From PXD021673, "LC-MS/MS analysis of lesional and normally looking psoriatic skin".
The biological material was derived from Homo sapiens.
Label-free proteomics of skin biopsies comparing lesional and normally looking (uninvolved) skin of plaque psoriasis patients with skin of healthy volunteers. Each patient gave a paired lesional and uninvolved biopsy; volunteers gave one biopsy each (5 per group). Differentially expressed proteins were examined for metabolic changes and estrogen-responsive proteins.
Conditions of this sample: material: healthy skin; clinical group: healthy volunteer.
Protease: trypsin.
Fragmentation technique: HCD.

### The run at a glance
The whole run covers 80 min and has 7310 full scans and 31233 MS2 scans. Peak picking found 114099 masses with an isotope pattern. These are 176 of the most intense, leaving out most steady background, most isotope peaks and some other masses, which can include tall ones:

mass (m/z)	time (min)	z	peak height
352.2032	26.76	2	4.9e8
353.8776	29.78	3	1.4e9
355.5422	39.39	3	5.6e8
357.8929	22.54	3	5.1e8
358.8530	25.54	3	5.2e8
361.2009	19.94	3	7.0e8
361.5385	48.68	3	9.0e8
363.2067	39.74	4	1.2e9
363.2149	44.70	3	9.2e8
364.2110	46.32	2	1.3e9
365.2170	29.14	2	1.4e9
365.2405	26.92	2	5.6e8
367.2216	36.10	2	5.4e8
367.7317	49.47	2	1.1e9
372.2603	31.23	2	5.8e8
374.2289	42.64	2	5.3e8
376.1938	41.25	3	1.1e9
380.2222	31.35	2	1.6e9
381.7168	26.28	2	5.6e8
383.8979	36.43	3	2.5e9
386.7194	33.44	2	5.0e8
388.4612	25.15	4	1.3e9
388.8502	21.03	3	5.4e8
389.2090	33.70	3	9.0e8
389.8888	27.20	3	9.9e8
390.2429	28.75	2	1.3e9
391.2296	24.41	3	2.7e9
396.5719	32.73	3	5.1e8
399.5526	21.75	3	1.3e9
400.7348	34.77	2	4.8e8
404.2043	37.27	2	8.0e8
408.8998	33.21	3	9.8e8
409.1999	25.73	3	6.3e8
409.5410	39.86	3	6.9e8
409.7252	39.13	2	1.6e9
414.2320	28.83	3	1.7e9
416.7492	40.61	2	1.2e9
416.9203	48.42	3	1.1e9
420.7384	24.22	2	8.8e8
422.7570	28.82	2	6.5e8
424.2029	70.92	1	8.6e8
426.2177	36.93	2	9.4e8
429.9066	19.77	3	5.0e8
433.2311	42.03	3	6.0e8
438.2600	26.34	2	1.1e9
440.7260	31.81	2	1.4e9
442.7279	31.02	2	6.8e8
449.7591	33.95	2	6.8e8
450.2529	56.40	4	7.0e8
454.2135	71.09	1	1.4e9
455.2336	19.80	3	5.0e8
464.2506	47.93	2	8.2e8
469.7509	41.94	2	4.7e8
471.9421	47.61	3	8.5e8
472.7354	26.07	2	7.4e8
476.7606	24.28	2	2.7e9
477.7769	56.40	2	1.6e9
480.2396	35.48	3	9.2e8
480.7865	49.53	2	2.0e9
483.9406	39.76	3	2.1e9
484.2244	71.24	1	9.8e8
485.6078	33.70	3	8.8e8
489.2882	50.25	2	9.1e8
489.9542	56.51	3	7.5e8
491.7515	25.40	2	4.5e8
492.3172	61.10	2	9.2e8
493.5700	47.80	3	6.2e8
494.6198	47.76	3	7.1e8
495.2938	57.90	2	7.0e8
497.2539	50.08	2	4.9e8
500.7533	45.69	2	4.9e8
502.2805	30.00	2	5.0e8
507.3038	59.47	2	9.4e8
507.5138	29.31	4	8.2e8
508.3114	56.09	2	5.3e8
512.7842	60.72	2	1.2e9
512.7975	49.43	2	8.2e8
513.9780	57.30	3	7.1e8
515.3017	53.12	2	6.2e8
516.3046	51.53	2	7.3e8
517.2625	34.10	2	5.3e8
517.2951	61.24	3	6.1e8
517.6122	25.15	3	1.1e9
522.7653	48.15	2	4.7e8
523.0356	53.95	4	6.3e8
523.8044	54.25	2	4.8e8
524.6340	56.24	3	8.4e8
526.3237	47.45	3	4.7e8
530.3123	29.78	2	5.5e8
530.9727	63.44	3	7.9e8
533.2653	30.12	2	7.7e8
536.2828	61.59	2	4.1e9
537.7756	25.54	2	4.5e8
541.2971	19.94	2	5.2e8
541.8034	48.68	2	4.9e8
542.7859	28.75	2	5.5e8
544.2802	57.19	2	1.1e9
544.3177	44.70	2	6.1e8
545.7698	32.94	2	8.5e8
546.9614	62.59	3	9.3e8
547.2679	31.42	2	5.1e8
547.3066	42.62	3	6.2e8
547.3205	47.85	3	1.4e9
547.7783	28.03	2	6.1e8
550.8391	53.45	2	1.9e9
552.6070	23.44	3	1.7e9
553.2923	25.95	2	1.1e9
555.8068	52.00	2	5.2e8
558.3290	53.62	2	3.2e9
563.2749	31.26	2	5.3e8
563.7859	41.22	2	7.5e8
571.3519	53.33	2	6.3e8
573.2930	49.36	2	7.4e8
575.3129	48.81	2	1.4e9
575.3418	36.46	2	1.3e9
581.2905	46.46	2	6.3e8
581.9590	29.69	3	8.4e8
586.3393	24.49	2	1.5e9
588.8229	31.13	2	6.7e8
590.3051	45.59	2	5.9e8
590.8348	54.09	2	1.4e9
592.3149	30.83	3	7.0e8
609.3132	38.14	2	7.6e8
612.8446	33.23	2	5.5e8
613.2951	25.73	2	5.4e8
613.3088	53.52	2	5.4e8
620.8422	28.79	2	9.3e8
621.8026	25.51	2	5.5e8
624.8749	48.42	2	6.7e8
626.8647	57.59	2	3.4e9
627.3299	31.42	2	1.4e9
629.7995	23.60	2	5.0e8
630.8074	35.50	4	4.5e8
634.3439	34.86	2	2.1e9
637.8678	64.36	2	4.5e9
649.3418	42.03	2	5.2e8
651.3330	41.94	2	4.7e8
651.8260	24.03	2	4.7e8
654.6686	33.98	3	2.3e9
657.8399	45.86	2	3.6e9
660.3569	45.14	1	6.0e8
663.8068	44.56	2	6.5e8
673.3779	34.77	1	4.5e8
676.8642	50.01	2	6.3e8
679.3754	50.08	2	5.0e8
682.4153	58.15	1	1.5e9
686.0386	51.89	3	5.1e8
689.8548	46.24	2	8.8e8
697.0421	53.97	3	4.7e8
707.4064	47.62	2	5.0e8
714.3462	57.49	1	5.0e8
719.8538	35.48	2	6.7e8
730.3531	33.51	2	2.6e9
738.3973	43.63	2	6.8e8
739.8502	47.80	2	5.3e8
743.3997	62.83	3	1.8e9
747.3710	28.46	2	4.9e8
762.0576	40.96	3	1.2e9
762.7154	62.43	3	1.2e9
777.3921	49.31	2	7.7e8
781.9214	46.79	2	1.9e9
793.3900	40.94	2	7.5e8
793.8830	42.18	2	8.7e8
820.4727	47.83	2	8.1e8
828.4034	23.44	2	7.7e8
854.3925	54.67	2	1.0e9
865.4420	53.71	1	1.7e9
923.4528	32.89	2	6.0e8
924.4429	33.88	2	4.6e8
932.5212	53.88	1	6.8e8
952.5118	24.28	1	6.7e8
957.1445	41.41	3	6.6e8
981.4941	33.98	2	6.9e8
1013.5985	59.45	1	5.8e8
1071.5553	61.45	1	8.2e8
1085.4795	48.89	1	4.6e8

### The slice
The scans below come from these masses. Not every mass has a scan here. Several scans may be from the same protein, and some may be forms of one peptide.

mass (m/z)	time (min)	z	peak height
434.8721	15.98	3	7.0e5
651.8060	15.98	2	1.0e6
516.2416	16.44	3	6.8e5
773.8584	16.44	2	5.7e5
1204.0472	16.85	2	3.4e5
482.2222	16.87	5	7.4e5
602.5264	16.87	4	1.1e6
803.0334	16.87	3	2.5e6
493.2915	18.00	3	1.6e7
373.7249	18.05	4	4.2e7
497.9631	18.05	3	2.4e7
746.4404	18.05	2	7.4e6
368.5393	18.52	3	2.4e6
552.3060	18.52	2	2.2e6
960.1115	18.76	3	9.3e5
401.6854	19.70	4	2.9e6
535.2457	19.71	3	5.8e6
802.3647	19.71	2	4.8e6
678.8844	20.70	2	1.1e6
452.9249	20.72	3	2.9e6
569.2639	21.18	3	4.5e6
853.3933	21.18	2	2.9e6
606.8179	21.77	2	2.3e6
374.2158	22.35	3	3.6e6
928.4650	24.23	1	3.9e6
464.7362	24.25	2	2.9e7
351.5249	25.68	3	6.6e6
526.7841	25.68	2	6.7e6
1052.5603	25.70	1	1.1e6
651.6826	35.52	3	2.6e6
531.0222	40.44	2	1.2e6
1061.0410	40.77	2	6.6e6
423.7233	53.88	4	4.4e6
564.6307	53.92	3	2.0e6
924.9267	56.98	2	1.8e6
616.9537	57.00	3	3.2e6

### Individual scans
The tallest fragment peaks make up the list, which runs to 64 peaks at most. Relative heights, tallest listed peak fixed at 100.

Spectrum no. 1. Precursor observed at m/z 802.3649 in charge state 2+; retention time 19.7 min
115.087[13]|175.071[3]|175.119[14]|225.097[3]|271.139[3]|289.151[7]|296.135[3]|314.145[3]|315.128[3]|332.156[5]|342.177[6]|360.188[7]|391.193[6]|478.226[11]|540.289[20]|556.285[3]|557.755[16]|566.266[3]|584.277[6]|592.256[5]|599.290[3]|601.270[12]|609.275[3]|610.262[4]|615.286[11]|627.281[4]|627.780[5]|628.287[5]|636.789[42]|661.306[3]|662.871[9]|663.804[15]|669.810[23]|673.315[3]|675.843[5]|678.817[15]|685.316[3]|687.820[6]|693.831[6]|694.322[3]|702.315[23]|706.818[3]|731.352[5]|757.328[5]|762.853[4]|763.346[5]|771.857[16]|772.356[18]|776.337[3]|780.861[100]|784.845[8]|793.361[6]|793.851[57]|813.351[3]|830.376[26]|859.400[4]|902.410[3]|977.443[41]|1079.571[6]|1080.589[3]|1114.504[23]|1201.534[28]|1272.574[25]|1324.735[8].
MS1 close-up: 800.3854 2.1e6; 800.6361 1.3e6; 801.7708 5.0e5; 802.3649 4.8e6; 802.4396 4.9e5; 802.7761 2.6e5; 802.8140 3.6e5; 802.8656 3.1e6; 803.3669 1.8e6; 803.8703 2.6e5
Hits:
1) SSR[Deamidated]ASHFQSHSSER | highly likely, 90%
From: Filaggrin-2 (FLG2, Q5D862)
Assigned peaks: 175.119 y1; 391.193 y3; 478.226 y4; 615.286 y5; 702.315 y6; 830.376 y7; 977.443 y8; 1114.504 y9; 557.755 y9^2; 1201.534 y10; 601.270 y10^2; 1272.574 y11; 636.789 y11^2; 175.071 b2; 332.156 b3; 627.281 b6; 902.410 b8; 813.351 y7-NH3; 627.780 y11-H2O^2; 706.818 y12-NH3^2; 314.145 b3-H2O; 315.128 b3-NH3; 609.275 b6-H2O; 610.262 b6-NH3; 757.328 b7-NH3; 599.290 a6; 793.361 p-H2O^2; 793.851 p-NH3^2; 225.097 int SH; 296.135 int ASH; 628.287 y11-H2O^2 M+1

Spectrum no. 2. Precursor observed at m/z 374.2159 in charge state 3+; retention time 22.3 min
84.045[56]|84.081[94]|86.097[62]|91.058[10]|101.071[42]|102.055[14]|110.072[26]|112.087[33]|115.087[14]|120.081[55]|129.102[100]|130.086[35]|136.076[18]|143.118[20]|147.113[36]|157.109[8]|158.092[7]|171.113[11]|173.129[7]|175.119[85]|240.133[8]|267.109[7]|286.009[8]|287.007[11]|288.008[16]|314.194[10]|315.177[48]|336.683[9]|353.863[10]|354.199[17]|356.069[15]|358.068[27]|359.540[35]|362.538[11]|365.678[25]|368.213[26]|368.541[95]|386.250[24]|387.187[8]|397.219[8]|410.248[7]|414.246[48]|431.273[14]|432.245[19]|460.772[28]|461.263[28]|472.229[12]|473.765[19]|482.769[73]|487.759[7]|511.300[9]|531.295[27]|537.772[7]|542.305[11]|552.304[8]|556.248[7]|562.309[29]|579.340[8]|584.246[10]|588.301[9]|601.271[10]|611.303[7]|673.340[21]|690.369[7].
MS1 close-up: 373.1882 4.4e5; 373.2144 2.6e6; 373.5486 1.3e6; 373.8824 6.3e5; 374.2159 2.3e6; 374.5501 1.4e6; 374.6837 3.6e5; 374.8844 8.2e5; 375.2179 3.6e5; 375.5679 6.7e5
Hits:
1) RTGVQTFRR | almost certain, 99%
From: Coatomer subunit alpha (COPA, P53621)
Assigned peaks: 175.119 y1; 579.340 y4; 354.199 y5^2; 432.245 y7^2; 482.769 y8^2; 315.177 b3; 158.092 b3^2; 414.246 b4; 542.305 b5; 473.765 b8^2; 157.109 y1-H2O; 314.194 y2-NH3; 461.263 y3-NH3; 562.309 y4-NH3; 690.369 y5-NH3; 397.219 b4-NH3; 386.250 a4; 368.213 p-H2O^3; 368.541 p-NH3^3; 84.045 Imm-Q-NH3; 101.071 Imm-Q; 112.087 Imm-R-NH3; 120.081 Imm-F

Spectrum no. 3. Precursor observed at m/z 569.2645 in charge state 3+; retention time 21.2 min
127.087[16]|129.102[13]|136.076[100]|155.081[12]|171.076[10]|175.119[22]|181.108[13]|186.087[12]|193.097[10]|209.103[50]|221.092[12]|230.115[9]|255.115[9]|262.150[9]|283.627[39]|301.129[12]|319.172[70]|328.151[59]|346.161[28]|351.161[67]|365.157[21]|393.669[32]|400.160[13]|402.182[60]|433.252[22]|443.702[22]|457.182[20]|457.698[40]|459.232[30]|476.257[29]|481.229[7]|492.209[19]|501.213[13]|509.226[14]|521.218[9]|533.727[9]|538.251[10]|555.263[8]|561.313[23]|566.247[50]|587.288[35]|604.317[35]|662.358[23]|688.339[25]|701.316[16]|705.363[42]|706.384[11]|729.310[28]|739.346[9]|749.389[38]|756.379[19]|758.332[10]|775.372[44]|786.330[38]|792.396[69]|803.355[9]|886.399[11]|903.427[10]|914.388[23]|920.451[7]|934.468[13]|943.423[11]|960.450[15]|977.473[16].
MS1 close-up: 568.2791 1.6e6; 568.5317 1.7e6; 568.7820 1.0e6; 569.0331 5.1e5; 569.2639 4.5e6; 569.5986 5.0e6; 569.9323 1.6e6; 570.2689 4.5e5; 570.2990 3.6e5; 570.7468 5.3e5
Hits:
1) HAHYGYGQSTQR[Deamidated]GSR | highly likely, 90%
From: Filaggrin-2 (FLG2, Q5D862)
Assigned peaks: 175.119 y1; 262.150 y2; 319.172 y3; 476.257 y4; 604.317 y5; 705.363 y6; 792.396 y7; 920.451 y8; 977.473 y9; 209.103 b2; 346.161 b3; 509.226 b4; 255.115 b4^2; 566.247 b5; 283.627 b5^2; 729.310 b6; 365.157 b6^2; 786.330 b7; 393.669 b7^2; 914.388 b8; 457.698 b8^2; 501.213 b9^2; 459.232 y4-NH3; 587.288 y5-NH3; 688.339 y6-NH3; 775.372 y7-NH3; 903.427 y8-NH3; 960.450 y9-NH3; 328.151 b3-H2O; 492.209 b9-H2O^2; 181.108 a2; 481.229 a4; 538.251 a5; 701.316 a6; 758.332 a7; 886.399 a8; 186.087 int GQ; 193.097 int YG-CO; 221.092 int YG; 230.115 int TQ; 301.129 int HY; 136.076 Imm-Y

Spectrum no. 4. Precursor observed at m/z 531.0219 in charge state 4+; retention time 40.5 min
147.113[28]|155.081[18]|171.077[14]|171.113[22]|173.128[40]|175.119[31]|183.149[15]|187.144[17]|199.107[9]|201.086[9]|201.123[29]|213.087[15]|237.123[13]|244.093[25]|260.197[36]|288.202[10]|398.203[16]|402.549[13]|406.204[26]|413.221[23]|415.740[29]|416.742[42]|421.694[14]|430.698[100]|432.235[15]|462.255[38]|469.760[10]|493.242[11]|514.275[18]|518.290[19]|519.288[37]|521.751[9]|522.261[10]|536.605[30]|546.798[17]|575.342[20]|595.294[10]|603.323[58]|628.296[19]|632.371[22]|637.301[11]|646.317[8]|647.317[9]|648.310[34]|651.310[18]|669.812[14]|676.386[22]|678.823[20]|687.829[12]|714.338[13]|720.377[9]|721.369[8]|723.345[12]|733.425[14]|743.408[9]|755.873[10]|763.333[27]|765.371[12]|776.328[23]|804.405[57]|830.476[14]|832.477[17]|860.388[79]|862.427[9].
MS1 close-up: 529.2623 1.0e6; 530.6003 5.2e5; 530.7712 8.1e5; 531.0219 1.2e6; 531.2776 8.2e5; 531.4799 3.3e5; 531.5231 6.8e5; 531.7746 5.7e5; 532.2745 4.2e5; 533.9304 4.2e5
Hits:
1) EAMLKHRDYETATLSDIK | almost certain, 99%
From: Alpha-actinin-4 (ACTN4, O43707)
Assigned peaks: 147.113 y1; 260.197 y2; 462.255 y4; 575.342 y5; 676.386 y6; 201.086 b2; 637.301 b10^2; 687.829 b11^2; 723.345 b12^2; 678.823 b11-H2O^2; 714.338 b12-H2O^2

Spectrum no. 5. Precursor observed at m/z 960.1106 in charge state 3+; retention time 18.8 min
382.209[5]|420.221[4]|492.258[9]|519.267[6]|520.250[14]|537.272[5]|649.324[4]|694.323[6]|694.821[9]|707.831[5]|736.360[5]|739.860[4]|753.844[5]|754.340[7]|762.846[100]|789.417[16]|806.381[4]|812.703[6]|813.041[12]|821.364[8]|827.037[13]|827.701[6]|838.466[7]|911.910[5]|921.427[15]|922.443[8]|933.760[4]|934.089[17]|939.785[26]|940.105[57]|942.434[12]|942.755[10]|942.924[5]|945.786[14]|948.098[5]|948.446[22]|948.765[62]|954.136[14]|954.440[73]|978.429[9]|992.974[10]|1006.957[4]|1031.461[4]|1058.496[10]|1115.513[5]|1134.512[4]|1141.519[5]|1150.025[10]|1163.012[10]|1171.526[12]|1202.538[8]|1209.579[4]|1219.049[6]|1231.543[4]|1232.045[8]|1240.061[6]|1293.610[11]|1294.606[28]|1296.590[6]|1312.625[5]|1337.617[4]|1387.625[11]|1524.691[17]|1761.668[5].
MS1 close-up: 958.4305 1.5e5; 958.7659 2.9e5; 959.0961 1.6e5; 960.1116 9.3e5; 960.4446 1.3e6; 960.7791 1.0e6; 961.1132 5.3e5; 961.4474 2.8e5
Hits:
1) QGTIHGQTGDTTR[Deamidated]HGQSGHGQSTQTGSR | about even, 40%
From: Filaggrin-2 (FLG2, Q5D862), if the peptide is right
Assigned peaks: 420.221 y4; 649.324 y6; 736.360 y7; 921.427 y9; 1058.496 y10; 1115.513 y11; 1202.538 y12; 1387.625 y14; 694.323 y14^2; 1524.691 y15; 762.846 y15^2; 942.434 y18^2; 1171.526 y23^2; 1240.061 y24^2; 1296.590 y25^2; 537.272 b5; 753.844 y15-H2O^2; 754.340 y15-NH3^2; 1134.512 y22-NH3^2; 1163.012 y23-NH3^2; 1231.543 y24-NH3^2; 382.209 b4-H2O; 519.267 b5-H2O; 520.250 b5-NH3; 806.381 b8-NH3; 978.429 b10-NH3; 1337.617 b13-NH3; 954.440 p-NH3^3; 694.821 y14^2 M+1; 1232.045 y24-NH3^2 M+1

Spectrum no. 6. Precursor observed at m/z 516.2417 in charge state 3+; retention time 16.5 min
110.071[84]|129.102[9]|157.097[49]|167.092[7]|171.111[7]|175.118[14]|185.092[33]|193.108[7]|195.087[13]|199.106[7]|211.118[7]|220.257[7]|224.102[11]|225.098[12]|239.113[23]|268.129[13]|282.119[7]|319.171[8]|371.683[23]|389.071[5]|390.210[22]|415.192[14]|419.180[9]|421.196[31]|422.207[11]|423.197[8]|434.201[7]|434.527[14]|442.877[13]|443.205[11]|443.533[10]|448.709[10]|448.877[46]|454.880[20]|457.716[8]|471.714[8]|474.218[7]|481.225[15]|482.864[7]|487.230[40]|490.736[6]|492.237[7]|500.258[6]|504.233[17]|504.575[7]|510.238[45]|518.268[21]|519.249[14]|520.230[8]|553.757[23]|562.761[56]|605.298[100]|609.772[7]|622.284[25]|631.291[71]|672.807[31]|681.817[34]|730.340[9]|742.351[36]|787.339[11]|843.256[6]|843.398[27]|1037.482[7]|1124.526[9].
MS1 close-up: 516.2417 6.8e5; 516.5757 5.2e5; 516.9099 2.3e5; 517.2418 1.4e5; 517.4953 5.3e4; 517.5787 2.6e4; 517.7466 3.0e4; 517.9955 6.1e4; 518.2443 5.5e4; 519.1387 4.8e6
Hits:
1) SPTHSGHTHSQAGSR | almost certain, 99%
From: Filaggrin-2 (FLG2, Q5D862)
Assigned peaks: 175.118 y1; 319.171 y3; 390.210 y4; 518.268 y5; 605.298 y6; 742.351 y7; 371.683 y7^2; 843.398 y8; 422.207 y8^2; 490.736 y9^2; 1037.482 y10; 519.249 y10^2; 1124.526 y11; 562.761 y11^2; 631.291 y12^2; 421.196 y12^3; 681.817 y13^2; 454.880 y13^3; 730.340 y14^2; 487.230 y14^3; 185.092 b2; 423.197 b4; 510.238 b5; 471.714 b9^2; 500.258 y5-H2O; 553.757 y11-H2O^2; 622.284 y12-H2O^2; 672.807 y13-H2O^2; 268.129 b3-H2O; 787.339 b8-H2O; 157.097 a2; 167.092 int GH-CO; 171.111 int PT-CO; 195.087 int GH; 199.106 int PT; 211.118 int TH-CO; 225.098 int HS; 239.113 int TH; 282.119 int HSG; 419.180 int HSGH; 110.071 Imm-H

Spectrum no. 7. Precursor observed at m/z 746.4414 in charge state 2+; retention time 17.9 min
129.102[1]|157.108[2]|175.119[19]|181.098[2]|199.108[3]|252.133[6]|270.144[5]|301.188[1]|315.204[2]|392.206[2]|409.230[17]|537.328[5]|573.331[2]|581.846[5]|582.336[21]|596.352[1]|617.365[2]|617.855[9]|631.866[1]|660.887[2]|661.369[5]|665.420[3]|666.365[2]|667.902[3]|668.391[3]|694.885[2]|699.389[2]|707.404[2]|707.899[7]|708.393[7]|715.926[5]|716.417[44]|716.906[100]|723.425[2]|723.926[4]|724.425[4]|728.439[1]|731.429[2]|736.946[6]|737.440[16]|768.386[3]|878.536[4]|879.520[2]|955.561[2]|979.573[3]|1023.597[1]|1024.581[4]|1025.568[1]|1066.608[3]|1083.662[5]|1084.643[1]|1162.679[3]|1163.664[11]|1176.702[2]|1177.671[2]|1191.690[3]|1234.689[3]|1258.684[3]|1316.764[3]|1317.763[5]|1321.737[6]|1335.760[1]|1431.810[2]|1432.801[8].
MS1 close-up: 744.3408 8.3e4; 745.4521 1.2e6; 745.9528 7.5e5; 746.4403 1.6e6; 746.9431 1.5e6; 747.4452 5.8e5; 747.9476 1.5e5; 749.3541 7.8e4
Hits:
1) K[Trimethyl]SAPSTGGVKKPHR | highly likely, 90%
From: Histone H3.3 (H3-3A, P84243)
Assigned peaks: 175.119 y1; 409.230 y3; 537.328 y4; 665.420 y5; 878.536 y8; 979.573 y9; 1066.608 y10; 1163.664 y11; 582.336 y11^2; 1234.689 y12; 617.855 y12^2; 1321.737 y13; 661.369 y13^2; 955.561 b10; 1083.662 b11; 1317.763 b13; 157.108 y1-H2O; 392.206 y3-NH3; 573.331 y11-H2O^2; 1162.679 b12-H2O; 581.846 b12-H2O^2; 737.440 p-H2O^2

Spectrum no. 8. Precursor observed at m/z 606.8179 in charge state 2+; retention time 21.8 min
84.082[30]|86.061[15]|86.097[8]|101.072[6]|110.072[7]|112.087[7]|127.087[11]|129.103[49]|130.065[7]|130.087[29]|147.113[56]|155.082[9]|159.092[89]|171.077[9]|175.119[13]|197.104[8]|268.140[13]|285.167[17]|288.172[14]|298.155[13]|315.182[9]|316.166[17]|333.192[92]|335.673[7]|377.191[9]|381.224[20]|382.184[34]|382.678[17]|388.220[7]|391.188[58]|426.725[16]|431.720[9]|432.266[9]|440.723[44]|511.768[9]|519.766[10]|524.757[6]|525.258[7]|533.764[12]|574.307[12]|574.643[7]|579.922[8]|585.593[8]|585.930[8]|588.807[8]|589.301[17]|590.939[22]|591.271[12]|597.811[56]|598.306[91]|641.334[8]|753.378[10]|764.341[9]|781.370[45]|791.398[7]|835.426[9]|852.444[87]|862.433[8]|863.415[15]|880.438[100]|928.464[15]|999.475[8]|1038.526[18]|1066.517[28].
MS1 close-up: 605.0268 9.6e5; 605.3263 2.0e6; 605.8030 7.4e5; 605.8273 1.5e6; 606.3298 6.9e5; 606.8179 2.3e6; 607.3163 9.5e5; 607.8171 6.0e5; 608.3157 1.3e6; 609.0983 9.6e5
Hits:
1) QRHGSSQVWK | almost certain, 99%
From: Filaggrin-2 (FLG2, Q5D862)
Assigned peaks: 147.113 y1; 333.192 y2; 791.398 y7; 928.464 y8; 285.167 b2; 781.370 b7; 391.188 b7^2; 880.438 b8; 440.723 b8^2; 1066.517 b9; 533.764 b9^2; 129.103 y1-H2O; 130.087 y1-NH3; 315.182 y2-H2O; 316.166 y2-NH3; 268.140 b2-NH3; 764.341 b7-NH3; 382.184 b7-H2O^2; 382.678 b7-NH3^2; 862.433 b8-H2O; 863.415 b8-NH3; 431.720 b8-H2O^2; 524.757 b9-H2O^2; 101.072 a1; 753.378 a7; 852.444 a8; 1038.526 a9; 597.811 p-H2O^2; 598.306 p-NH3^2; 84.082 Imm-K-NH3; 110.072 Imm-H; 112.087 Imm-R-NH3; 159.092 Imm-W; 525.258 b9-H2O^2 M+1

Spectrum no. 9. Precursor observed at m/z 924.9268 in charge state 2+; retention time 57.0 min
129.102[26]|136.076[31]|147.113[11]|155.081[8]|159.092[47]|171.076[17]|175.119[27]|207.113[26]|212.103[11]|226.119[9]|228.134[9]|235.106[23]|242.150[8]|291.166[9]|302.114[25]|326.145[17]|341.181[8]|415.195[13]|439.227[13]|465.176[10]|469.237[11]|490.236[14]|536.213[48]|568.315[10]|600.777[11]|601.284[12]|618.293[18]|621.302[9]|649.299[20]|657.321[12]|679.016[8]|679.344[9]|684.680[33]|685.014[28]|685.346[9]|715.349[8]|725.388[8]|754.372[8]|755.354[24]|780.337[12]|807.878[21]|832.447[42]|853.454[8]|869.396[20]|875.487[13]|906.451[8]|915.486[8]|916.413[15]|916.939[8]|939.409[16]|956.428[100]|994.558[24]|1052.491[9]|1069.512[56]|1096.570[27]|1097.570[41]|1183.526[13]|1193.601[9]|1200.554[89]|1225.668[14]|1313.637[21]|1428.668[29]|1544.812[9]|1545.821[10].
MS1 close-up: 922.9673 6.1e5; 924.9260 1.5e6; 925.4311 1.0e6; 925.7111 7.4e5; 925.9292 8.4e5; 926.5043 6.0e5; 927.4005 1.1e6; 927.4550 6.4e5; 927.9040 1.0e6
Hits:
1) AYWDIMISNHQNSNR | almost certain, 99%
From: Serum amyloid A-4 protein (SAA4, P35542)
Assigned peaks: 175.119 y1; 490.236 y4; 618.293 y5; 755.354 y6; 869.396 y7; 956.428 y8; 1069.512 y9; 1200.554 y10; 600.777 y10^2; 1313.637 y11; 657.321 y11^2; 1428.668 y12; 807.878 y13^2; 235.106 b2; 536.213 b4; 649.299 b5; 780.337 b6; 939.409 y8-NH3; 1052.491 y9-NH3; 1183.526 y10-NH3; 207.113 a2; 621.302 a5; 916.413 p-NH3^2; 302.114 int WD; 415.195 int WDI; 465.176 int YWD; 136.076 Imm-Y; 159.092 Imm-W; 601.284 y10^2 M+1

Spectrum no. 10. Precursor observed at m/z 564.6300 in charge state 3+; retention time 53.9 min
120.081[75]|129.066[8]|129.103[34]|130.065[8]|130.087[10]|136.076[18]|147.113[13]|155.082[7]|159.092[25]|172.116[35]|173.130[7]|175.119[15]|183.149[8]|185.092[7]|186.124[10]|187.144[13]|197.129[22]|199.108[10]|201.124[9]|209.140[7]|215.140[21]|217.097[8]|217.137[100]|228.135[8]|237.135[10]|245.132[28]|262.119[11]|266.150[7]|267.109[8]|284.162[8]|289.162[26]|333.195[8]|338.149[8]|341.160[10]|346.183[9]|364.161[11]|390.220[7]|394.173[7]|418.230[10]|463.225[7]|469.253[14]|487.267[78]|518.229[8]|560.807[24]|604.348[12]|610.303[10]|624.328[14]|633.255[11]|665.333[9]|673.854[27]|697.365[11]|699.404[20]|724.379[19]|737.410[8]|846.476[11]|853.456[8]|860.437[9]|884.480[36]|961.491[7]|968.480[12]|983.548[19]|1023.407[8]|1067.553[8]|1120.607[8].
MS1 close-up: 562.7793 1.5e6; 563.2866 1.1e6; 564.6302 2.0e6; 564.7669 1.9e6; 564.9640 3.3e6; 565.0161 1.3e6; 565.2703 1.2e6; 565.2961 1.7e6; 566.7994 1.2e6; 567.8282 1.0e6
Hits:
1) MLTPEHVFIHPGWK | almost certain, 99%
From: Complement C1s subcomponent (C1S, P09871)
Assigned peaks: 147.113 y1; 333.195 y2; 487.267 y4; 624.328 y5; 737.410 y6; 884.480 y7; 983.548 y8; 1120.607 y9; 560.807 y9^2; 673.854 y11^2; 724.379 y12^2; 245.132 b2; 346.183 b3; 129.103 y1-H2O; 130.087 y1-NH3; 217.137 a2; 155.082 int PG; 187.144 int LT-CO; 197.129 int LT-H2O; 199.108 int TP; 209.140 int HV-CO; 215.140 int LT; 237.135 int HV; 267.109 int EH; 341.160 int PGW; 364.161 int PEH; 610.303 int PEHVF; 120.081 Imm-F; 159.092 Imm-W

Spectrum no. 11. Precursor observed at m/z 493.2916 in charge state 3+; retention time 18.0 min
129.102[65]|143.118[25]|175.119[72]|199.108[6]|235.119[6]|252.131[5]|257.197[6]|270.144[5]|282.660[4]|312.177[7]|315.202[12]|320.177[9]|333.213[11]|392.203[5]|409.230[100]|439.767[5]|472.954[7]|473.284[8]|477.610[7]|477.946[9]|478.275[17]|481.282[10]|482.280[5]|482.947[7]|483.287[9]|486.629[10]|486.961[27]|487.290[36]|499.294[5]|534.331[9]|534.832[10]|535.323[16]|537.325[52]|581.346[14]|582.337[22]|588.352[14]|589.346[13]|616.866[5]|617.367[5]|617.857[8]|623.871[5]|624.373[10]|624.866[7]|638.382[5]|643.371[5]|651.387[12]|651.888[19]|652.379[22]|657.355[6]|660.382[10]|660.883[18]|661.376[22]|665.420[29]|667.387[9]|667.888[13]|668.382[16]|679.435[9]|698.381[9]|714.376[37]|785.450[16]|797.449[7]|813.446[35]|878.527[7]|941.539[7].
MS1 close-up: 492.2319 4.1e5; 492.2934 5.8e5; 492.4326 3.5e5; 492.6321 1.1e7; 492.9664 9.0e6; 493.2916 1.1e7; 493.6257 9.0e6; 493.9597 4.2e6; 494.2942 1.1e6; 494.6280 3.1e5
Against scan 7, the neutral mass is about 14.02 Da lighter. Recurring here: scan 7's y1, y3, y4, y5, y8, y11^2, y12^2 and y13^2. Shifted by that mass: scan 7's b10 to 941.539.
Hits:
1) K[Dimethyl]SAPSTGGVKKPHR | about even, 50%
2) [Dimethyl]-KSAPSTGGVKKPHR | less likely, 30%
Same sequence; the site is what is uncertain.
From: Histone H3.3 (H3-3A, P84243)
Assigned peaks, assuming the first: 175.119 y1; 312.177 y2; 409.230 y3; 537.325 y4; 665.420 y5; 333.213 y5^2; 878.527 y8; 439.767 y8^2; 582.337 y11^2; 617.857 y12^2; 661.376 y13^2; 315.202 b3; 657.355 b7; 714.376 b8; 813.446 b9; 941.539 b10; 535.323 b11^2; 652.379 b13^2; 392.203 y3-NH3; 481.282 b5-H2O; 320.177 b7-H2O^2; 643.371 b13-H2O^2; 785.450 a9; 487.290 p-H2O^3; 235.119 int PH; 257.197 int KK

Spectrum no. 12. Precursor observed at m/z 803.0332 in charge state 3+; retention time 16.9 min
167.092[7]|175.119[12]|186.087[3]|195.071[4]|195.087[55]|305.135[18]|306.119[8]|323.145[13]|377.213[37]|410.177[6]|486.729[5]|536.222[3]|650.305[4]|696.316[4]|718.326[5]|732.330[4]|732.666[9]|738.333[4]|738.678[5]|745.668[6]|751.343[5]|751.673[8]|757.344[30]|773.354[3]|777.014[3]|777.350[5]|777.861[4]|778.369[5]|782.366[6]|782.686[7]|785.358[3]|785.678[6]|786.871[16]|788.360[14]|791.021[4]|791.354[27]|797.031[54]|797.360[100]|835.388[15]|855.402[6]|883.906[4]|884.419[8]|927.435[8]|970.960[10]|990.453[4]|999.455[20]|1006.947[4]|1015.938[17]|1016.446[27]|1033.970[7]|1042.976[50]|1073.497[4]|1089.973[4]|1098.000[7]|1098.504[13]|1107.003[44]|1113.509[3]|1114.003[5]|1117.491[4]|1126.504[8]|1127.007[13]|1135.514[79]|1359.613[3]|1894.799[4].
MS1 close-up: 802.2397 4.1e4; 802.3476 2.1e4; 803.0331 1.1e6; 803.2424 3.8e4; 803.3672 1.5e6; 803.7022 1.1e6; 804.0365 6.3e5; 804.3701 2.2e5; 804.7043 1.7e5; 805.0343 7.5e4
Hits:
1) HGQSGSSGHGRQGTTHGQTGDTTR | almost certain, 99%
From: Filaggrin-2 (FLG2, Q5D862)
Assigned peaks: 175.119 y1; 377.213 y3; 650.305 y6; 778.369 y7; 835.388 y8; 486.729 y9^2; 1073.497 y10; 1359.613 y13; 786.871 y15^2; 855.402 y16^2; 883.906 y17^2; 927.435 y18^2; 970.960 y19^2; 999.455 y20^2; 1042.976 y21^2; 1107.003 y22^2; 738.333 y22^3; 1135.514 y23^2; 757.344 y23^3; 195.087 b2; 323.145 b3; 410.177 b4; 718.326 b15^2; 1015.938 b21^2; 990.453 y20-H2O^2; 1033.970 y21-H2O^2; 1098.000 y22-H2O^2; 1098.504 y22-NH3^2; 1126.504 y23-H2O^2; 1127.007 y23-NH3^2; 305.135 b3-H2O; 306.119 b3-NH3; 536.222 b6-H2O; 1006.947 b21-H2O^2; 167.092 a2; 797.031 p-H2O^3; 797.360 p-NH3^3; 186.087 int GQ; 1016.446 b21^2 M+1

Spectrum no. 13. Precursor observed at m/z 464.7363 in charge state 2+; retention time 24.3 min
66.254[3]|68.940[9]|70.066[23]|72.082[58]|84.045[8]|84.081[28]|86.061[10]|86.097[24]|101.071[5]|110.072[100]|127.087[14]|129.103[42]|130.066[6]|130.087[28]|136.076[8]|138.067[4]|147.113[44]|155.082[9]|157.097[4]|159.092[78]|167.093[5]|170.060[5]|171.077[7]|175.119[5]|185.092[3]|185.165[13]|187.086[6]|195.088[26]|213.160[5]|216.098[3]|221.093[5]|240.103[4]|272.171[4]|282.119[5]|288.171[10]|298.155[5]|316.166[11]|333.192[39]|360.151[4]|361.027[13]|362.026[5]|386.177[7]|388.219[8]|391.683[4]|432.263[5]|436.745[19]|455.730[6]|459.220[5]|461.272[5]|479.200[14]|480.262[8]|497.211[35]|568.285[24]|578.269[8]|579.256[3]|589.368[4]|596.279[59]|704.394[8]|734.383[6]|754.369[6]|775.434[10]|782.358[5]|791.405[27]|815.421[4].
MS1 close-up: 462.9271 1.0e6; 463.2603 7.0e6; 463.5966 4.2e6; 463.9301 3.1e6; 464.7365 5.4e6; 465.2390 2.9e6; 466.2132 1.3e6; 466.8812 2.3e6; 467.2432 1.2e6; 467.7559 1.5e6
Against scan 8, this peptide measures about 284.16 Da lighter. The peaks in common include scan 8's y1, y2 and y7. Moved by the same mass, divided by the ion's charge: that scan's b7 to 497.211 (b5 here), b8 to 596.279 (b6 here), b9 to 782.358 (b7 here), b9^2 to 391.683 (b7^2 here).
Hits:
1) HGSSQVWK | almost certain, 99%
From: Filaggrin-2 (FLG2, Q5D862)
Assigned peaks: 147.113 y1; 333.192 y2; 432.263 y3; 734.383 y6; 791.405 y7; 195.088 b2; 282.119 b3; 497.211 b5; 596.279 b6; 782.358 b7; 391.683 b7^2; 129.103 y1-H2O; 130.087 y1-NH3; 316.166 y2-NH3; 479.200 b5-H2O; 240.103 b5-H2O^2; 578.269 b6-H2O; 579.256 b6-NH3; 167.093 a2; 568.285 a6; 754.369 a7; 455.730 p-H2O^2; 216.098 int SQ; 360.151 int GSSQ; 72.082 Imm-V; 84.045 Imm-Q-NH3; 84.081 Imm-K-NH3; 101.071 Imm-Q; 110.072 Imm-H; 159.092 Imm-W

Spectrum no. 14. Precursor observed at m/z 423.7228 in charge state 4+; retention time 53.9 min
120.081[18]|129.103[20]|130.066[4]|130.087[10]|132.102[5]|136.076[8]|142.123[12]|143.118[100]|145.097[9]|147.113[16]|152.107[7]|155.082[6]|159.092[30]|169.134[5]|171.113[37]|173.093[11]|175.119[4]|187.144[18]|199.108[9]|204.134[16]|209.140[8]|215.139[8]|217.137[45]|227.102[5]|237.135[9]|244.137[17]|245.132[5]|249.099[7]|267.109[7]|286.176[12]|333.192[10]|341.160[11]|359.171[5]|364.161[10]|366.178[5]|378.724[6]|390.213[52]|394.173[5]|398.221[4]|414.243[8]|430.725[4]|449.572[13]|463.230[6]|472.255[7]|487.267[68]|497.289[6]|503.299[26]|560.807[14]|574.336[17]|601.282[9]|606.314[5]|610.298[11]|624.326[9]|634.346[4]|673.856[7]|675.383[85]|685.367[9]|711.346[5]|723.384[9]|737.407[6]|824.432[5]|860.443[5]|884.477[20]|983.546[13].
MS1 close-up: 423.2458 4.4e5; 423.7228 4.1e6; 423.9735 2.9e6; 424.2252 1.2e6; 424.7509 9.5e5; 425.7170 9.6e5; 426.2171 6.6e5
Same neutral mass as scan 10, in a different charge state and at about the same time. The peaks in common include scan 10's y2, y4, y5, y6, y7, y8, y9^2 and y11^2.
Hits:
1) MLTPEHVFIHPGWK | almost certain, 99%
From: Complement C1s subcomponent (C1S, P09871)
Assigned peaks: 147.113 y1; 333.192 y2; 390.213 y3; 487.267 y4; 244.137 y4^2; 624.326 y5; 737.407 y6; 884.477 y7; 983.546 y8; 560.807 y9^2; 673.856 y11^2; 449.572 y11^3; 245.132 b2; 129.103 y1-H2O; 130.087 y1-NH3; 217.137 a2; 341.160 int PGW; 364.161 int PEH; 366.178 int EHV; 398.221 int FIH; 463.230 int PEHV; 497.289 int HVFI; 610.298 int PEHVF; 723.384 int PEHVFI; 120.081 Imm-F; 159.092 Imm-W

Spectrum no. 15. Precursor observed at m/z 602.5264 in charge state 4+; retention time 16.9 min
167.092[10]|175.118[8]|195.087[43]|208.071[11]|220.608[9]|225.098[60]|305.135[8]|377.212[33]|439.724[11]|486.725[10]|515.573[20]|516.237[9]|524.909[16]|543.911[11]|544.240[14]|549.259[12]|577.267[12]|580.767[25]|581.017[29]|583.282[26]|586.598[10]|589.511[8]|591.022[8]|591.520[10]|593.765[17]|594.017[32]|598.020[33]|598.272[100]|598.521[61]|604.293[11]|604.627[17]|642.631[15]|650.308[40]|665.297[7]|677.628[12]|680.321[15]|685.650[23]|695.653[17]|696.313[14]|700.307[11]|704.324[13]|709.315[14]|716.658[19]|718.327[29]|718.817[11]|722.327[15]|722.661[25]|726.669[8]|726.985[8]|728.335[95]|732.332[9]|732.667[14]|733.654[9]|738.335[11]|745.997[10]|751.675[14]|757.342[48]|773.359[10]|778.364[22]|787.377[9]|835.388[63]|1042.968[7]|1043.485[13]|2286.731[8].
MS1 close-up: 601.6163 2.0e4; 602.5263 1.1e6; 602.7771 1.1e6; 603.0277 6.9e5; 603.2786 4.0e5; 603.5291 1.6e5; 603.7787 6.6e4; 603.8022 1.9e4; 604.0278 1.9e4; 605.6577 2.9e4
The same neutral mass as scan 12, in a different charge state and at about the same time. Recurring here: scan 12's y3, y6, y7, y8, y9^2, y21^2, y22^3 and y23^3.
Hits:
1) HGQSGSSGHGRQGTTHGQTGDTTR | highly likely, 90%
From: Filaggrin-2 (FLG2, Q5D862)
Assigned peaks: 175.118 y1; 377.212 y3; 549.259 y5; 650.308 y6; 778.364 y7; 835.388 y8; 486.725 y9^2; 680.321 y13^2; 1042.968 y21^2; 695.653 y21^3; 738.335 y22^3; 757.342 y23^3; 195.087 b2; 718.327 b15^2; 524.909 b16^3; 543.911 b17^3; 586.598 b18^3; 677.628 b21^3; 305.135 b3-H2O; 225.098 b5-H2O^2; 709.315 b15-H2O^2; 167.092 a2; 598.020 p-H2O^4; 598.272 p-NH3^4; 598.521 p-NH3^4 M+1

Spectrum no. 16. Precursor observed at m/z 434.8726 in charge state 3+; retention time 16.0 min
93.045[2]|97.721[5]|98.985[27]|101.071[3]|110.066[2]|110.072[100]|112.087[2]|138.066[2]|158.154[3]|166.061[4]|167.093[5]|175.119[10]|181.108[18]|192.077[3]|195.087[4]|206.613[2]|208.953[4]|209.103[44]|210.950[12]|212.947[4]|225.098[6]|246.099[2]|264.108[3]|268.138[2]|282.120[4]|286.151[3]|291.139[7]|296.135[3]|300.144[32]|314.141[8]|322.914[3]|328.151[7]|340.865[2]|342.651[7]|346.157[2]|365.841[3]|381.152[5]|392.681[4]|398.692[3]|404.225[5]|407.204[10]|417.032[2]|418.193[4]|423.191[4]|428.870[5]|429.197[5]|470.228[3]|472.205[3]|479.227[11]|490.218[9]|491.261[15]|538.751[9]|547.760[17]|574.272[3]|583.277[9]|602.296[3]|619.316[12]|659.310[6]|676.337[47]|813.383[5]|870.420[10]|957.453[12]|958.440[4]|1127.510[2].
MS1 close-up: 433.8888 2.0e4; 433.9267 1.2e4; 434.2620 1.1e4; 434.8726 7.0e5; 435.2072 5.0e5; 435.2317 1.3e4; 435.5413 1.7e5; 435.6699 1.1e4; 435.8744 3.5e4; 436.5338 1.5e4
Hits:
1) HAHSGHGQSTQR | almost certain, 99%
From: Filaggrin-2 (FLG2, Q5D862)
Assigned peaks: 175.119 y1; 404.225 y3; 491.261 y4; 619.316 y5; 676.337 y6; 813.383 y7; 407.204 y7^2; 870.420 y8; 957.453 y9; 479.227 y9^2; 547.760 y10^2; 583.277 y11^2; 209.103 b2; 346.157 b3; 490.218 b5; 314.141 b6^2; 342.651 b7^2; 286.151 y2-NH3; 602.296 y5-NH3; 659.310 y6-NH3; 398.692 y7-NH3^2; 470.228 y9-H2O^2; 538.751 y10-H2O^2; 574.272 y11-H2O^2; 328.151 b3-H2O; 472.205 b5-H2O; 181.108 a2; 428.870 p-H2O^3; 429.197 p-NH3^3; 167.093 int GH-CO; 195.087 int GH; 225.098 int HS; 264.108 int HSG-H2O; 282.120 int HSG; 296.135 int AHS; 101.071 Imm-Q; 110.072 Imm-H; 112.087 Imm-R-NH3

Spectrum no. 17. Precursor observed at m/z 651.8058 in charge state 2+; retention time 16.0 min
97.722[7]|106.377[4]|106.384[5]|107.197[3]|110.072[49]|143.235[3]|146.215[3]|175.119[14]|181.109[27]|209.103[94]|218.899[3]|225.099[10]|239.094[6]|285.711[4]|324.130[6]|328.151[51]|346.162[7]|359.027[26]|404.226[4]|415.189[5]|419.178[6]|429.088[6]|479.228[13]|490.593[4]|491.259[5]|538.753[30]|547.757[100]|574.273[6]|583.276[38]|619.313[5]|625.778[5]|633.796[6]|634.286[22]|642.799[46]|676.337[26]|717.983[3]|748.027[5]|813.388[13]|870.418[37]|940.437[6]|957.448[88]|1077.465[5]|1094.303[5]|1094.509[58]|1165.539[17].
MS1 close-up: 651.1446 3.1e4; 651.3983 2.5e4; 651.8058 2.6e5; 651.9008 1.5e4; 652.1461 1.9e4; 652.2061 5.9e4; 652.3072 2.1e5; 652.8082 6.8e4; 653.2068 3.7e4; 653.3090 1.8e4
Same neutral mass as scan 16, in a different charge state and at about the same time. Recurring here: that scan's y5, y6, y7, y8, y9, y9^2, y10^2 and y11^2.
Hits:
1) HAHSGHGQSTQR | almost certain, 99%
From: Filaggrin-2 (FLG2, Q5D862)
Assigned peaks: 175.119 y1; 404.226 y3; 491.259 y4; 619.313 y5; 676.337 y6; 813.388 y7; 870.418 y8; 957.448 y9; 479.228 y9^2; 1094.509 y10; 547.757 y10^2; 1165.539 y11; 583.276 y11^2; 209.103 b2; 346.162 b3; 538.753 y10-H2O^2; 574.273 y11-H2O^2; 328.151 b3-H2O; 181.109 a2; 642.799 p-H2O^2; 225.099 int HS; 419.178 int HSGH; 110.072 Imm-H

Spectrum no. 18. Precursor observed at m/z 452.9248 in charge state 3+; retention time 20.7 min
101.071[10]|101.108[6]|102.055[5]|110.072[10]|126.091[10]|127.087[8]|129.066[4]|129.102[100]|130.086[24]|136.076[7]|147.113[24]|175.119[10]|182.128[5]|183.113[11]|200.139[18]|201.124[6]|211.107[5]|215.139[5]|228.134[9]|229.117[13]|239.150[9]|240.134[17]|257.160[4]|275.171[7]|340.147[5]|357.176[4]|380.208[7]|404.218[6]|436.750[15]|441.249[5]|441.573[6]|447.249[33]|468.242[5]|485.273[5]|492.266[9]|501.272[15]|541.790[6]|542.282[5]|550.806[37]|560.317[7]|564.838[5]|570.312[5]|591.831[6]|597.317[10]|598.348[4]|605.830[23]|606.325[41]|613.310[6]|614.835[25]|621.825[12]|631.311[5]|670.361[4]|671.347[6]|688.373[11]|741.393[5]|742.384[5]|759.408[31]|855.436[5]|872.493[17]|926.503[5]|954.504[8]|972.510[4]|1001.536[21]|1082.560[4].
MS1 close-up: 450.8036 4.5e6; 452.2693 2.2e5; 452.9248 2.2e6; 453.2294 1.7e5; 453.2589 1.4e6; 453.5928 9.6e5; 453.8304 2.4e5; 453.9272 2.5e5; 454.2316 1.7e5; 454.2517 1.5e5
Hits:
1) KQVEIAQREGAK | almost certain, 99%
From: Argininosuccinate synthase (ASS1, P00966)
Assigned peaks: 147.113 y1; 275.171 y3; 404.218 y4; 560.317 y5; 688.373 y6; 759.408 y7; 380.208 y7^2; 872.493 y8; 436.750 y8^2; 1001.536 y9; 501.272 y9^2; 550.806 y10^2; 614.835 y11^2; 257.160 b2; 485.273 b4; 570.312 b10^2; 605.830 b11^2; 129.102 y1-H2O; 130.086 y1-NH3; 200.139 y2-H2O; 201.124 y2-NH3; 670.361 y6-H2O; 671.347 y6-NH3; 741.393 y7-H2O; 742.384 y7-NH3; 492.266 y9-H2O^2; 606.325 y11-NH3^2; 239.150 b2-H2O; 240.134 b2-NH3; 468.242 b4-NH3; 597.317 b11-NH3^2; 101.108 a1; 447.249 p-NH3^3; 129.066 int GA; 211.107 int VE-H2O; 228.134 int QV; 229.117 int VE; 357.176 int QVE; 101.071 Imm-Q; 102.055 Imm-E

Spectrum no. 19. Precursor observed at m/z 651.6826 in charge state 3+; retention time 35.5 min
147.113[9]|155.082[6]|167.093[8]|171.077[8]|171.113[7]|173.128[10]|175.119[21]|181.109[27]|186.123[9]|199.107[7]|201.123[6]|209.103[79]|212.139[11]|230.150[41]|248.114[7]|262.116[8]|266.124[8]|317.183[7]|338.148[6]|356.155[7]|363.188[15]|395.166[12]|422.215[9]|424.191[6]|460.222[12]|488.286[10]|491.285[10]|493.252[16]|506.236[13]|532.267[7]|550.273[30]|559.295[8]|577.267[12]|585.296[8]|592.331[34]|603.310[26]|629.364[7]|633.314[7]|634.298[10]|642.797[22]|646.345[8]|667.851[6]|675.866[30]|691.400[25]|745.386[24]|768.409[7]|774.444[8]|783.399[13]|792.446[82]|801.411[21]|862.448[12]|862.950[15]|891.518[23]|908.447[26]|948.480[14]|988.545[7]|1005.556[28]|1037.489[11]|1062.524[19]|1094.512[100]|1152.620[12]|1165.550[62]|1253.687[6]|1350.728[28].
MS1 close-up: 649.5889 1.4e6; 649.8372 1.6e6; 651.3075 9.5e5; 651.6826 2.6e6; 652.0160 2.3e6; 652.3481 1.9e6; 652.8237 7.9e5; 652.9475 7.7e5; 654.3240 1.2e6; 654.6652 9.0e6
Hits:
1) TKSTGGAPTFNVTVTKTDK | almost certain, 99%
From: Profilin-1 (PFN1, P07737)
Assigned peaks: 147.113 y1; 363.188 y3; 491.285 y4; 592.331 y5; 691.400 y6; 792.446 y7; 891.518 y8; 1005.556 y9; 1152.620 y10; 1350.728 y12; 675.866 y12^2; 768.409 y15^2; 862.448 y17^2; 230.150 b2; 317.183 b3; 603.310 b7; 801.411 b9; 948.480 b10; 1062.524 b11; 774.444 y7-H2O; 212.139 b2-H2O; 585.296 b7-H2O; 783.399 b9-H2O; 171.113 int PT-CO; 173.128 int VT-CO; 199.107 int PT; 201.123 int VT; 460.222 int PTFN; 862.950 y17^2 M+1

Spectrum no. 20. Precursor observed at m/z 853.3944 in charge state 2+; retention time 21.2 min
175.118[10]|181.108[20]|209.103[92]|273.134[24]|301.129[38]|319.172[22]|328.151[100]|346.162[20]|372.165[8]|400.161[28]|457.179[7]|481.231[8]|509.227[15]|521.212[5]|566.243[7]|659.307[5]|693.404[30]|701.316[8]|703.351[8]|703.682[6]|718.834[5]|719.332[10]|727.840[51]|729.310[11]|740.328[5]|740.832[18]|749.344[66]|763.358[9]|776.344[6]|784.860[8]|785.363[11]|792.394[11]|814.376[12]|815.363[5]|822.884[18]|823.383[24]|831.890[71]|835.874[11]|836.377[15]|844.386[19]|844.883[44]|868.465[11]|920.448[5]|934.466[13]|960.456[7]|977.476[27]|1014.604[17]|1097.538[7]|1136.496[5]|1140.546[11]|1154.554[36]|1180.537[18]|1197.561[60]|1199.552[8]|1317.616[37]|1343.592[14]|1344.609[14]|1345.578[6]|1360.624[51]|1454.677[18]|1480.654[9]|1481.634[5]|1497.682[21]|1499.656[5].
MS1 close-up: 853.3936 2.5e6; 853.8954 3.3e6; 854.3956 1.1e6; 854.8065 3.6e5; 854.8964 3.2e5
The same neutral mass as scan 3, in a different charge state and at about the same time. The peaks in common include scan 3's b4, b5, b6, y1, y3, y7, y8 and y9.
Hits:
1) HAHYGYGQSTQR[Deamidated]GSR | highly likely, 90%
From: Filaggrin-2 (FLG2, Q5D862)
Assigned peaks: 175.118 y1; 319.172 y3; 792.394 y7; 920.448 y8; 977.476 y9; 1140.546 y10; 1197.561 y11; 1360.624 y12; 1497.682 y13; 749.344 y13^2; 784.860 y14^2; 209.103 b2; 346.162 b3; 509.227 b4; 566.243 b5; 729.310 b6; 960.456 y9-NH3; 1180.537 y11-NH3; 1343.592 y12-NH3; 1480.654 y13-NH3; 740.832 y13-NH3^2; 776.344 y14-NH3^2; 328.151 b3-H2O; 181.108 a2; 481.231 a4; 701.316 a6; 844.386 p-H2O^2; 844.883 p-NH3^2; 273.134 int HY-CO; 301.129 int HY; 372.165 int AHY; 521.212 int HYGY; 785.363 y14^2 M+1

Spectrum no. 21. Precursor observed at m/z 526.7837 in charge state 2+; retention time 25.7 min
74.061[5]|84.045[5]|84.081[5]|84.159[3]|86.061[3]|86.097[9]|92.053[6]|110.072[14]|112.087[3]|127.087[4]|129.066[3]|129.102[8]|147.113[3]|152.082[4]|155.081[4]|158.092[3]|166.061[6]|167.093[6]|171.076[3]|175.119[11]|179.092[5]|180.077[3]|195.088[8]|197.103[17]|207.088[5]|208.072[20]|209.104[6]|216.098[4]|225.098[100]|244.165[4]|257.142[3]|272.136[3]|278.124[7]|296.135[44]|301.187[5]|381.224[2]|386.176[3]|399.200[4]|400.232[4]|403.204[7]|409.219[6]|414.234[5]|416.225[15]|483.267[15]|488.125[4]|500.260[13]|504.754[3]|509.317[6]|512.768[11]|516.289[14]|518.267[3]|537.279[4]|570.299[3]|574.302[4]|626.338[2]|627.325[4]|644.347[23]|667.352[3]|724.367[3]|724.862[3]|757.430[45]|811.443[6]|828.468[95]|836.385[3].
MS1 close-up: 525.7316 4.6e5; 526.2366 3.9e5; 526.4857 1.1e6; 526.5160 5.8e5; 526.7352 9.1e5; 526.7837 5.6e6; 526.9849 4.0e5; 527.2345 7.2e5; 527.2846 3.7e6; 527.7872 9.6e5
Hits:
1) SHALQLNNR | almost certain, 99%
From: Complement C4-A (C4A, P0C0L4) (or a close relative)
Assigned peaks: 175.119 y1; 403.204 y3; 516.289 y4; 644.347 y5; 757.430 y6; 828.468 y7; 483.267 y8^2; 225.098 b2; 296.135 b3; 409.219 b4; 537.279 b5; 158.092 y1-NH3; 272.136 y2-NH3; 386.176 y3-NH3; 627.325 y5-NH3; 811.443 y7-NH3; 207.088 b2-H2O; 278.124 b3-H2O; 197.103 a2; 381.224 a4; 518.267 p-NH3^2; 209.104 int HA; 84.045 Imm-Q-NH3; 86.097 Imm-L/I; 110.072 Imm-H; 112.087 Imm-R-NH3

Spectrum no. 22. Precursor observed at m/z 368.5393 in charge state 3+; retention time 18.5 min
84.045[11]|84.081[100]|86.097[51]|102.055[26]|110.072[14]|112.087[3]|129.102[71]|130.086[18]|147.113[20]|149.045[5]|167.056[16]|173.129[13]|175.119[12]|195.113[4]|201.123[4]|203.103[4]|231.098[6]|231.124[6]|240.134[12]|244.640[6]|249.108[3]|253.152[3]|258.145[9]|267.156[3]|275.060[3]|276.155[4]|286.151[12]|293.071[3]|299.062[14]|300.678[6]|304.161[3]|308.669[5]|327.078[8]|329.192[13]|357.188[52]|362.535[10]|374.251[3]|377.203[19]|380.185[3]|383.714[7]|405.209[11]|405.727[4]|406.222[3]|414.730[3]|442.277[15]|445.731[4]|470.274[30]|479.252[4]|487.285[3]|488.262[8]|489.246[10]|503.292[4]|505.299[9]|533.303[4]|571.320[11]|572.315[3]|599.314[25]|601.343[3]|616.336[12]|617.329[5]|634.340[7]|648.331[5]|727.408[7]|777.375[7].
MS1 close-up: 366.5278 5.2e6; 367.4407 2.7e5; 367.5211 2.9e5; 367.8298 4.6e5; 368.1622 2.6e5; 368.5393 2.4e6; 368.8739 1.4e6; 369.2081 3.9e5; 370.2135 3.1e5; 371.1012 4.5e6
Hits:
1) REALEKTEK | almost certain, 99%
From: Alpha-actinin-4 (ACTN4, O43707)
Assigned peaks: 147.113 y1; 276.155 y2; 377.203 y3; 505.299 y4; 253.152 y4^2; 634.340 y5; 286.151 b2; 357.188 b3; 470.274 b4; 599.314 b5; 727.408 b6; 414.730 b7^2; 479.252 b8^2; 129.102 y1-H2O; 130.086 y1-NH3; 258.145 y2-H2O; 487.285 y4-H2O; 244.640 y4-NH3^2; 308.669 y5-H2O^2; 405.727 b7-H2O^2; 406.222 b7-NH3^2; 329.192 a3; 442.277 a4; 571.320 a5; 362.535 p-H2O^3; 203.103 int TE-CO; 231.098 int TE; 84.045 Imm-E-H2O; 84.081 Imm-K-NH3; 86.097 Imm-L/I; 102.055 Imm-E; 112.087 Imm-R-NH3

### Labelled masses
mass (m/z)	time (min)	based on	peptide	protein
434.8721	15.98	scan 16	HAHSGHGQSTQR	FLG2
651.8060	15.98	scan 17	HAHSGHGQSTQR	FLG2
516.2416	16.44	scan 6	SPTHSGHTHSQAGSR	FLG2
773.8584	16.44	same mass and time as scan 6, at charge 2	SPTHSGHTHSQAGSR	FLG2
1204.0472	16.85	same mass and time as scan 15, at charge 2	HGQSGSSGHGRQGTTHGQTGDTTR	FLG2
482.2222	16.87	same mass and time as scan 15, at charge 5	HGQSGSSGHGRQGTTHGQTGDTTR	FLG2
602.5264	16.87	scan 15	HGQSGSSGHGRQGTTHGQTGDTTR	FLG2
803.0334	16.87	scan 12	HGQSGSSGHGRQGTTHGQTGDTTR	FLG2
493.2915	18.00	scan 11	K[Dimethyl]SAPSTGGVKKPHR (site uncertain)	H3-3A
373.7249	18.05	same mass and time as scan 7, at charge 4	K[Trimethyl]SAPSTGGVKKPHR	H3-3A
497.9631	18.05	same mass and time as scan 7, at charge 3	K[Trimethyl]SAPSTGGVKKPHR	H3-3A
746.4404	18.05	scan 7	K[Trimethyl]SAPSTGGVKKPHR	H3-3A
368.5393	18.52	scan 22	REALEKTEK	ACTN4
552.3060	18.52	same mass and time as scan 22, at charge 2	REALEKTEK	ACTN4
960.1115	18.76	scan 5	QGTIHGQTGDTTR[Deamidated]HGQSGHGQSTQTGSR (only a guess)	FLG2, if the peptide is right
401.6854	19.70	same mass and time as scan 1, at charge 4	SSR[Deamidated]ASHFQSHSSER	FLG2
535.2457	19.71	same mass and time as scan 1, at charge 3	SSR[Deamidated]ASHFQSHSSER	FLG2
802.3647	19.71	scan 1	SSR[Deamidated]ASHFQSHSSER	FLG2
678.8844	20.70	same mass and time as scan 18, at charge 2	KQVEIAQREGAK	ASS1
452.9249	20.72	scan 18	KQVEIAQREGAK	ASS1
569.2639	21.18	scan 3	HAHYGYGQSTQR[Deamidated]GSR	FLG2
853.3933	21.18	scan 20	HAHYGYGQSTQR[Deamidated]GSR	FLG2
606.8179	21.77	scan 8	QRHGSSQVWK	FLG2
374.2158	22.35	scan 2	RTGVQTFRR	COPA
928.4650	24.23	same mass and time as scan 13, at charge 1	HGSSQVWK	FLG2
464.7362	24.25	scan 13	HGSSQVWK	FLG2
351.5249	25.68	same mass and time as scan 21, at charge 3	SHALQLNNR	C4A (or a close relative)
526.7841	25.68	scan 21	SHALQLNNR	C4A (or a close relative)
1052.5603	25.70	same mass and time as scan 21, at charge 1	SHALQLNNR	C4A (or a close relative)
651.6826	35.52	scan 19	TKSTGGAPTFNVTVTKTDK	PFN1
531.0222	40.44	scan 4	EAMLKHRDYETATLSDIK	ACTN4
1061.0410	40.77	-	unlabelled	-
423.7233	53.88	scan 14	MLTPEHVFIHPGWK	C1S
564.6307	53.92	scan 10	MLTPEHVFIHPGWK	C1S
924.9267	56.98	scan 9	AYWDIMISNHQNSNR	SAA4
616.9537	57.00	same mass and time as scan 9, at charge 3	AYWDIMISNHQNSNR	SAA4

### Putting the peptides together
- Scans 1, 3, 6, 8, 12, 13, 15, 16, 17 and 20: 7 peptides of Filaggrin-2 (FLG2, Q5D862). These scans cover residues 2082-2093, 2193-2246 and 2322-2345 of its 2391 residues. Scan 5 may belong here too.
- Scans 4 and 22: 2 peptides of Alpha-actinin-4 (ACTN4, O43707). These scans cover residues 433-450 and 513-521 of its 911 residues.